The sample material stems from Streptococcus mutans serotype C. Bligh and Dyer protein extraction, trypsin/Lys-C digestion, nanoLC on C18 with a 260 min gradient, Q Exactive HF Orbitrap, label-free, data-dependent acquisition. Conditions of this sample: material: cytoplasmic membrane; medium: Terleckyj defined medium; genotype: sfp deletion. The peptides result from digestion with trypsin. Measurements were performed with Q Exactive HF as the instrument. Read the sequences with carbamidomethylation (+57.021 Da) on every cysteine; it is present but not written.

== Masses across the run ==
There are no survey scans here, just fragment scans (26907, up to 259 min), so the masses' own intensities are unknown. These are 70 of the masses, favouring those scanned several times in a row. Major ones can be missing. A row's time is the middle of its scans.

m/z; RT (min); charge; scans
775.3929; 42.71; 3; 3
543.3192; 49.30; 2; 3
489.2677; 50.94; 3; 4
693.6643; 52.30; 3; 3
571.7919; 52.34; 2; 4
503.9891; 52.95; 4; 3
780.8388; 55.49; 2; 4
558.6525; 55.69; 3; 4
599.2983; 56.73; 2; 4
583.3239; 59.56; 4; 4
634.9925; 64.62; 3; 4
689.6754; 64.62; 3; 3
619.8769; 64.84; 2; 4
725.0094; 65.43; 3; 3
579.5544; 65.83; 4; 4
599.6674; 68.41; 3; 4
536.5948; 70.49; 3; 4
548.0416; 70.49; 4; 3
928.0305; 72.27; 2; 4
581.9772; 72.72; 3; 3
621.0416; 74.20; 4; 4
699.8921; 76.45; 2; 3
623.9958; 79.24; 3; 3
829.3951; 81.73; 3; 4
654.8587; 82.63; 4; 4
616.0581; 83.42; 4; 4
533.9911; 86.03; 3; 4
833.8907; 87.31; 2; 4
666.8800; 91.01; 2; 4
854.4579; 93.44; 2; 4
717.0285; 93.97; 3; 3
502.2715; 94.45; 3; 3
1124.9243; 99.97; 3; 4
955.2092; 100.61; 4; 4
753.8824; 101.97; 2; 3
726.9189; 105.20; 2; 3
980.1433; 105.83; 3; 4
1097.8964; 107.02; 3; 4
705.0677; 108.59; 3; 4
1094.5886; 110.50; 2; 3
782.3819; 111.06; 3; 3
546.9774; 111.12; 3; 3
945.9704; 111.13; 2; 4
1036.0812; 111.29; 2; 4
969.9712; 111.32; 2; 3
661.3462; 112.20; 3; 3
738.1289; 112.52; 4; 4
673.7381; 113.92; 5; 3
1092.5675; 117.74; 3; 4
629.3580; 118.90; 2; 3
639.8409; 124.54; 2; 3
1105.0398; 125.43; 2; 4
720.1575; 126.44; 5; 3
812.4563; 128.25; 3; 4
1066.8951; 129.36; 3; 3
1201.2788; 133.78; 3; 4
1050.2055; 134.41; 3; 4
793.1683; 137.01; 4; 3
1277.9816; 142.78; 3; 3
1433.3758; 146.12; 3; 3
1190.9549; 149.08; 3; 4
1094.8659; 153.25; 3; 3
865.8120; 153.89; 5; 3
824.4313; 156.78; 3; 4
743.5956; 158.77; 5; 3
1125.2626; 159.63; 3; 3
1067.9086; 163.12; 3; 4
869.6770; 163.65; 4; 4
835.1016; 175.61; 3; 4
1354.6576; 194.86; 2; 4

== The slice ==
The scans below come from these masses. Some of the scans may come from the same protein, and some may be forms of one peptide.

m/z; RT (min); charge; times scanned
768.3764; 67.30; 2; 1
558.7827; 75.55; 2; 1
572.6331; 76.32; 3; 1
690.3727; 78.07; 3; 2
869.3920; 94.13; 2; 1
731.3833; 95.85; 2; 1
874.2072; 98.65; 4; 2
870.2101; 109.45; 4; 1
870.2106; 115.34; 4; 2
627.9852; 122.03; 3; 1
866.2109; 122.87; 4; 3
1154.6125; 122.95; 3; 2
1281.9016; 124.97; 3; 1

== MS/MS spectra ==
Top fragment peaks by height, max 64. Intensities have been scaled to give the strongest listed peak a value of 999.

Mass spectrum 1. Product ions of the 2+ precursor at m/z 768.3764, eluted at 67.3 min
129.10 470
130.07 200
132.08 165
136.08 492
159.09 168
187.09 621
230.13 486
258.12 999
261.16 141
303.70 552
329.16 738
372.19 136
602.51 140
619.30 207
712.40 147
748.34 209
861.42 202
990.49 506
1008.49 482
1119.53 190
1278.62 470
Suggested sequence: AWAAQFIETEQNK [confident]
Source protein: DUF1129 domain-containing protein (IGS65_009185, A0AAX1K249)
Assignments: y2 at 261.16; y5 at 619.30; y6 at 748.34; y7 at 861.42; y8 at 1008.49; y11 at 1278.62; b2 at 258.12; b3 at 329.16; y1-18 at 129.10; y3-17 at 372.19; y8-18 at 990.49; y9-17 at 1119.53; a2 at 230.13; imm W at 159.09

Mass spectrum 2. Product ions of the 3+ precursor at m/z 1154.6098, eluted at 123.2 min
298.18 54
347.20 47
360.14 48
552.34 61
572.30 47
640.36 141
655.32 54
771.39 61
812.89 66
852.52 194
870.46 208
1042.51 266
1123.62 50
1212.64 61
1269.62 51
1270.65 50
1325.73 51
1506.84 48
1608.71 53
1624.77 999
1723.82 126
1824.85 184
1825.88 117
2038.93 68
Suggested sequence: TAKPVILEPMMLVTITVPEENLGDVMGHVTAR [probable]
Source protein: Elongation factor G (fusA, Q8DVV4)
Assignments: y3 at 347.20; y6 at 640.36; y7 at 771.39; y8 at 870.46; y10 at 1042.51; y12 at 1269.62; y15 at 1624.77; y15(2+) at 812.89; y16 at 1723.82; b8 at 852.52; b14-18 at 1506.84; int(TVP) at 298.18; int(PMM) at 360.14; int(PVILE) at 552.34

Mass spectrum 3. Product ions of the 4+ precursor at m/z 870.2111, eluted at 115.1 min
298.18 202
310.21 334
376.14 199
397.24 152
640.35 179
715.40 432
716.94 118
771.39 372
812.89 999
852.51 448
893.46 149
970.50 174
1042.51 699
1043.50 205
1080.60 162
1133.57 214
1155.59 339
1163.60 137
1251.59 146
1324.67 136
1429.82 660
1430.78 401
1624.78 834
Suggested sequence: TAKPVILEPMM(ox)LVTITVPEENLGDVMGHVTAR [possible]; alternatively TAKPVILEPM(ox)MLVTITVPEENLGDVMGHVTAR [unlikely]
Source protein: Elongation factor G (fusA, Q8DVV4), if the peptide is right
Assignments, assuming the first: y6 at 640.35; y7 at 771.39; y10 at 1042.51; y11 at 1155.59; y15 at 1624.78; y15(2+) at 812.89; b8 at 852.51; b10 at 1080.60; int(TVP) at 298.18; int(PVI) at 310.21; int(PMM(ox)) at 376.14

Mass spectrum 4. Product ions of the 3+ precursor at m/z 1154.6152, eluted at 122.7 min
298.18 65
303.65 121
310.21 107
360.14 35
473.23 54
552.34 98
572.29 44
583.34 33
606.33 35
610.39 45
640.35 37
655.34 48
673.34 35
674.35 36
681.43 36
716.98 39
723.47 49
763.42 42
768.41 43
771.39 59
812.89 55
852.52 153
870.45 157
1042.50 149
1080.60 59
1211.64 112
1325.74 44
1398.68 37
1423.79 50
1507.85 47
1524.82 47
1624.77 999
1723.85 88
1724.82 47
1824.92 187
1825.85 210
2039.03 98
Same precursor as scan 2. Recurring here: scan 2's b8, y6, y7, y8, y10, y15, y15(2+) and y16.
Suggested sequence: TAKPVILEPMMLVTITVPEENLGDVMGHVTAR [probable]
Source protein: Elongation factor G (fusA, Q8DVV4)
Assignments: y5 at 583.34; y6 at 640.35; y7 at 771.39; y8 at 870.45; y10 at 1042.50; y13 at 1398.68; y15 at 1624.77; y15(2+) at 812.89; y16 at 1723.85; y17 at 1824.92; y19 at 2039.03; b6 at 610.39; b7 at 723.47; b8 at 852.52; b10 at 1080.60; b11 at 1211.64; b11(2+) at 606.33; b13 at 1423.79; b14-17 at 1507.85; int(TVP) at 298.18; int(PVI) at 310.21; int(PMM) at 360.14; int(PVILE) at 552.34; int(PMMLV) at 572.29; int(PMMLVT) at 673.34

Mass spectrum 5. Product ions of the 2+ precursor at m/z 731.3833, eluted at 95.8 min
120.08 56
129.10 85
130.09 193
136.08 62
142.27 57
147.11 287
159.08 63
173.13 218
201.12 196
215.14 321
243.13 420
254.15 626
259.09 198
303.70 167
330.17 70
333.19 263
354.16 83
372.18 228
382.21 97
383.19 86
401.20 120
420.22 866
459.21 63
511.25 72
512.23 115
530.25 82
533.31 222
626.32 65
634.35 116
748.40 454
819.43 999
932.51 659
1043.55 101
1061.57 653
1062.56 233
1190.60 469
Suggested sequence: ASLEEIANTISWK [confident]
Source protein: S-ribosylhomocysteine lyase (luxS, Q8DVK8)
Assignments: y1 at 147.11; y2 at 333.19; y3 at 420.22; y4 at 533.31; y5 at 634.35; y6 at 748.40; y7 at 819.43; y8 at 932.51; y9 at 1061.57; y10 at 1190.60; b2 at 159.08; b4 at 401.20; b5 at 530.25; y1-18 at 129.10; y1-17 at 130.09; y9-18 at 1043.55; b3-18 at 254.15; b4-18 at 383.19; b5-18 at 512.23; int(SL-28) at 173.13; int(SL) at 201.12; int(TI) at 215.14; int(LE) at 243.13; int(EE) at 259.09; int(SLE) at 330.17; int(LEE-18) at 354.16; int(LEE) at 372.18; int(SLEE) at 459.21

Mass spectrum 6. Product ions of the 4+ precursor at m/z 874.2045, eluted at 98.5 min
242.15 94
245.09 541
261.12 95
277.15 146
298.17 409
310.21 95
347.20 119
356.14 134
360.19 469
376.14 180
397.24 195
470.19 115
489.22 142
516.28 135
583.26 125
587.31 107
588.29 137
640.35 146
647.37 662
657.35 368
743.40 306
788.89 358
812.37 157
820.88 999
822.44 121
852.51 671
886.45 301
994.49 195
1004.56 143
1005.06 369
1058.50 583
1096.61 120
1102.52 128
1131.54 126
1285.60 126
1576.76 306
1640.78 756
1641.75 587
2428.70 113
Relative to scan 2, the neutral mass is about 31.98 Da heavier. The peaks in common include scan 2's b8, y3 and y6.
Suggested sequence: TAKPVILEPM(ox)MLVTITVPEENLGDVM(ox)GHVTAR [possible]; alternatively TAKPVILEPMM(ox)LVTITVPEENLGDVM(ox)GHVTAR [unlikely]
Source protein: Elongation factor G (fusA, Q8DVV4), if the peptide is right
Assignments, assuming the first: y3 at 347.20; y6 at 640.35; y8 at 886.45; y10 at 1058.50; y15 at 1640.78; y15(2+) at 820.88; b8 at 852.51; b10 at 1096.61; y15-64 at 1576.76; y15-64(2+) at 788.89; y15-17(2+) at 812.37; int(TVP) at 298.17; int(PVI) at 310.21; int(PEE) at 356.14; int(PM(ox)M) at 376.14; int(PEEN) at 470.19; int(PM(ox)MLV) at 588.29

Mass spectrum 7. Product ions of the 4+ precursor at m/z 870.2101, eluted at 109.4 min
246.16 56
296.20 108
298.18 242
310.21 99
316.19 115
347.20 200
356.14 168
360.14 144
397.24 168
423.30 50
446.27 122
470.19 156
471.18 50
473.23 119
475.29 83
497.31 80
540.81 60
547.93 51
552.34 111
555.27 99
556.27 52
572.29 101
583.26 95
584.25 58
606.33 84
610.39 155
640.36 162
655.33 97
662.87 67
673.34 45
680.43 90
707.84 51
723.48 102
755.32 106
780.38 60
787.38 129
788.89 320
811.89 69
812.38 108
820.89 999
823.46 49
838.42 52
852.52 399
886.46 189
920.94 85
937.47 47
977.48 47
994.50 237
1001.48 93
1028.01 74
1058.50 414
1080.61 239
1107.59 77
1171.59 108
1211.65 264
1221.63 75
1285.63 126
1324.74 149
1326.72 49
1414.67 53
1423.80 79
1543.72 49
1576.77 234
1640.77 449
Against scan 4, this peptide measures about 15.99 Da heavier. Recurring here: scan 4's b6, b7, b8, b10, b11, b11(2+), b13 and y6. Moved by the same mass: scan 4's y7 to 787.38, y8 to 886.46, y10 to 1058.50, y13 to 1414.67, y15 to 1640.77.
Suggested sequence: TAKPVILEPMMLVTITVPEENLGDVM(ox)GHVTAR [confident]
Source protein: Elongation factor G (fusA, Q8DVV4)
Assignments: y2 at 246.16; y3 at 347.20; y4 at 446.27; y6 at 640.36; y7 at 787.38; y8 at 886.46; y9 at 1001.48; y10 at 1058.50; y11 at 1171.59; y12 at 1285.63; y13 at 1414.67; y13(2+) at 707.84; y14 at 1543.72; y15 at 1640.77; y15(2+) at 820.89; y17(2+) at 920.94; y19(2+) at 1028.01; y27(3+) at 994.50; b5 at 497.31; b6 at 610.39; b7 at 723.48; b8 at 852.52; b9(2+) at 475.29; b10 at 1080.61; b10(2+) at 540.81; b11 at 1211.65; b11(2+) at 606.33; b12 at 1324.74; b12(2+) at 662.87; b13 at 1423.80; y11-64 at 1107.59; y12-64 at 1221.63; y15-64 at 1576.77; y15-64(2+) at 788.89; y15-18(2+) at 811.89; y15-17(2+) at 812.38; int(TVP) at 298.18; int(PVI) at 310.21; int(TIT) at 316.19; int(PEE) at 356.14; int(PMM) at 360.14; int(PVIL) at 423.30; int(PEEN) at 470.19; int(PMML) at 473.23; int(PVILE) at 552.34; int(PMMLV) at 572.29; int(PMMLVT) at 673.34

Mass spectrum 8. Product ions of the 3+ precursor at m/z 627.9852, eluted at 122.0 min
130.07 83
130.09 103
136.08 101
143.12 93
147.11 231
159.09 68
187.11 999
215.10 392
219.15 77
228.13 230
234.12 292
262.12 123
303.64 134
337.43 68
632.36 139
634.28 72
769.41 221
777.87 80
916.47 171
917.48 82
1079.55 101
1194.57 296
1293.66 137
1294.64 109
Suggested sequence: DVINFVDYFHALDSVK [confident]
Source protein: Pyridoxal phosphate homeostasis protein (ylmE, Q8DVD8)
Assignments: y1 at 147.11; y6 at 632.36; y7 at 769.41; y9 at 1079.55; y10 at 1194.57; y11 at 1293.66; y13(2+) at 777.87; b2 at 215.10; y1-17 at 130.09; a2 at 187.11; int(IN) at 228.13; int(NF-28) at 234.12; int(NF) at 262.12; imm Y at 136.08

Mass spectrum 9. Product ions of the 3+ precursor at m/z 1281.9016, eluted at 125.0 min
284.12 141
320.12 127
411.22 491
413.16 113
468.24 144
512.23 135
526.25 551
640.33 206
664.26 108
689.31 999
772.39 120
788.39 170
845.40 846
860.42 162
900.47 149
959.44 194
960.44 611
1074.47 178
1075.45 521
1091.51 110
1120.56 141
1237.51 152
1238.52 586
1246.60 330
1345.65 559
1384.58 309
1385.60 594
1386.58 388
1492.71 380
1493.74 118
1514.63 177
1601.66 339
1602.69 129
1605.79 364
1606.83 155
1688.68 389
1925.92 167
Suggested sequence: unassigned

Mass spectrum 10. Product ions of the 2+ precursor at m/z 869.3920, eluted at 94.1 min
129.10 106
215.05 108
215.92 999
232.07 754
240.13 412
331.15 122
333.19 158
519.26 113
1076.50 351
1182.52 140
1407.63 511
Suggested sequence: ACVPEDFETAVADWK [probable]
Source protein: 3-isopropylmalate dehydratase large subunit (leuC, Q8DTG4)
Assignments: y2 at 333.19; y4 at 519.26; y12 at 1407.63; b2 at 232.07; b3 at 331.15; y1-18 at 129.10

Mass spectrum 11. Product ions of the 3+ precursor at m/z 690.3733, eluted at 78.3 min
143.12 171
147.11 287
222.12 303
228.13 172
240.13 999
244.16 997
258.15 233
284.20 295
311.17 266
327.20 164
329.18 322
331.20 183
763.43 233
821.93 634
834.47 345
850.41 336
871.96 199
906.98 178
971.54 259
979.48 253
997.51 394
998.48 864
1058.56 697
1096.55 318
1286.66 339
Suggested sequence: no confident match

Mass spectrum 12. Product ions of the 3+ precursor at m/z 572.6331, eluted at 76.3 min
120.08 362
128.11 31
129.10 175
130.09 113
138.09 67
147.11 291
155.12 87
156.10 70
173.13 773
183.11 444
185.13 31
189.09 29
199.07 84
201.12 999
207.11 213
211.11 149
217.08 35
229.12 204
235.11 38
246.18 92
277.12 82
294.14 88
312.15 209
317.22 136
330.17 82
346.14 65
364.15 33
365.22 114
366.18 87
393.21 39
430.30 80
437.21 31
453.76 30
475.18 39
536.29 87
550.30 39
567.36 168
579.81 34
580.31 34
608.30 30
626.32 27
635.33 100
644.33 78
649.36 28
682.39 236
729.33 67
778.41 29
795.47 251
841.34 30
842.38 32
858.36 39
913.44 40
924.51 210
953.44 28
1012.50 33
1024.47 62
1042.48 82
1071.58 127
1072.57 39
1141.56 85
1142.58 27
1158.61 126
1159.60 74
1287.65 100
Suggested sequence: EVTVESFELDHIAVK [confident]
Source protein: S-ribosylhomocysteine lyase (luxS, Q8DVK8)
Assignments: y1 at 147.11; y2 at 246.18; y3 at 317.22; y4 at 430.30; y5 at 567.36; y6 at 682.39; y7 at 795.47; y8 at 924.51; y9 at 1071.58; y9(2+) at 536.29; y10 at 1158.61; y10(2+) at 579.81; y11 at 1287.65; y11(2+) at 644.33; b2 at 229.12; b3 at 330.17; y1-18 at 129.10; y1-17 at 130.09; y8-18(2+) at 453.76; y11-18(2+) at 635.33; b2-18 at 211.11; b3-18 at 312.15; a2 at 201.12; int(IA) at 185.13; int(ES-28) at 189.09; int(ES-18) at 199.07; int(SF-28) at 207.11; int(ES) at 217.08; int(SF) at 235.11; int(FE) at 277.12; int(ESF-18) at 346.14; int(ESF) at 364.15; int(LDH) at 366.18; int(DHIA) at 437.21; imm F at 120.08; y10(2+) 13C at 580.31

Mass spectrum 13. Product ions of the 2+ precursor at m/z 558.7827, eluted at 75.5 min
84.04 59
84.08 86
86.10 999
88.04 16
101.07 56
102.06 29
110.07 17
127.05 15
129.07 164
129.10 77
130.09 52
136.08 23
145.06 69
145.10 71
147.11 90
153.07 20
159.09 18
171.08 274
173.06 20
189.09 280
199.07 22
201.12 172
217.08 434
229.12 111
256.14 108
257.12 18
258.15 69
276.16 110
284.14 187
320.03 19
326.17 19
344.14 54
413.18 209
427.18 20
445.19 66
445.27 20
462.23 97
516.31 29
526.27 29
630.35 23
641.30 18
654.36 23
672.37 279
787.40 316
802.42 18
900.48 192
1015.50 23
Suggested sequence: TDIDLPWEK [confident]
Source protein: S-adenosylmethionine synthase (metK, Q8DT23)
Assignments: y1 at 147.11; y2 at 276.16; y3 at 462.23; y5 at 672.37; y6 at 787.40; y7 at 900.48; b2 at 217.08; b4 at 445.19; y1-18 at 129.10; y1-17 at 130.09; y2-18 at 258.15; y5-18 at 654.36; b2-18 at 199.07; b4-18 at 427.18; a2 at 189.09; int(DI-28) at 201.12; int(DI) at 229.12; int(PW-28) at 256.14; int(PW) at 284.14; int(DLP) at 326.17; int(DID) at 344.14; int(PWE) at 413.18; int(LPWE) at 526.27; imm E-18 at 84.04; imm K-17 at 84.08; imm L/I at 86.10; imm D at 88.04; imm E at 102.06; imm W at 159.09

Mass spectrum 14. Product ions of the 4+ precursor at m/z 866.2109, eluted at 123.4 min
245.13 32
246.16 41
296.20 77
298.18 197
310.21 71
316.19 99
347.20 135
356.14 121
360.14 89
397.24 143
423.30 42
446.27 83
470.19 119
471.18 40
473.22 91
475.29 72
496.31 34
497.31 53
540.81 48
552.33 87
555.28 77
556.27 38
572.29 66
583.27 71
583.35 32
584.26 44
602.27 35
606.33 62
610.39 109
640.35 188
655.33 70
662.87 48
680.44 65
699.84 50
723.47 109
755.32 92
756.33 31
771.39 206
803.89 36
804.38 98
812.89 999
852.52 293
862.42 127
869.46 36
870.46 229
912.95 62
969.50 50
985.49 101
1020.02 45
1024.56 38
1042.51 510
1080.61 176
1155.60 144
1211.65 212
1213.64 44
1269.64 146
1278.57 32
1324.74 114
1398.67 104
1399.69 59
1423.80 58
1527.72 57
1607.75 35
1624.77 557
The same neutral mass as scan 2, in a different charge state and at about the same time. The peaks in common include that scan's y3, y6, y7, y8, y10, y12, y15 and y15(2+).
Suggested sequence: TAKPVILEPMMLVTITVPEENLGDVMGHVTAR [confident]
Source protein: Elongation factor G (fusA, Q8DVV4)
Assignments: y2 at 246.16; y3 at 347.20; y4 at 446.27; y6 at 640.35; y7 at 771.39; y8 at 870.46; y9 at 985.49; y10 at 1042.51; y11 at 1155.60; y12 at 1269.64; y13 at 1398.67; y13(2+) at 699.84; y14 at 1527.72; y15 at 1624.77; y15(2+) at 812.89; y16(2+) at 862.42; y17(2+) at 912.95; y18(2+) at 969.50; y19(2+) at 1020.02; b5 at 497.31; b6 at 610.39; b7 at 723.47; b8 at 852.52; b9(2+) at 475.29; b10 at 1080.61; b10(2+) at 540.81; b11 at 1211.65; b11(2+) at 606.33; b12 at 1324.74; b12(2+) at 662.87; b13 at 1423.80; y15-17 at 1607.75; y15-18(2+) at 803.89; y15-17(2+) at 804.38; int(ML) at 245.13; int(TVP) at 298.18; int(PVI) at 310.21; int(TIT) at 316.19; int(PEE) at 356.14; int(PMM) at 360.14; int(PVIL) at 423.30; int(PEEN) at 470.19; int(PMML) at 473.22; int(PVILE) at 552.33; int(PMMLV) at 572.29; int(PEENL) at 583.27

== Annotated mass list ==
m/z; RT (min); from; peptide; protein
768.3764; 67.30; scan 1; AWAAQFIETEQNK; DUF1129 domain-containing protein (A0AAX1K249)
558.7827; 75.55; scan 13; TDIDLPWEK; metK
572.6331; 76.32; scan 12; EVTVESFELDHIAVK; luxS
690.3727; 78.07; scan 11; unknown; -
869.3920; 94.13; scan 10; ACVPEDFETAVADWK; leuC
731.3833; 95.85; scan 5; ASLEEIANTISWK; luxS
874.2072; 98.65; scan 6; TAKPVILEPM(ox)MLVTITVPEENLGDVM(ox)GHVTAR (uncertain); fusA, if the peptide is right
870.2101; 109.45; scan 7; TAKPVILEPMMLVTITVPEENLGDVM(ox)GHVTAR; fusA
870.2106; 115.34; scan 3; TAKPVILEPMM(ox)LVTITVPEENLGDVMGHVTAR (only a guess); fusA, if the peptide is right
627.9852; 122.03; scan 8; DVINFVDYFHALDSVK; ylmE
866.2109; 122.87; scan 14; TAKPVILEPMMLVTITVPEENLGDVMGHVTAR; fusA
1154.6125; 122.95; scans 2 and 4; TAKPVILEPMMLVTITVPEENLGDVMGHVTAR; fusA
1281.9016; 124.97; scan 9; unknown; -

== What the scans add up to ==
- Scans 5 and 12: 2 peptides of S-ribosylhomocysteine lyase (luxS, Q8DVK8). These scans cover residues 4-18 and 105-117 of its 160 residues.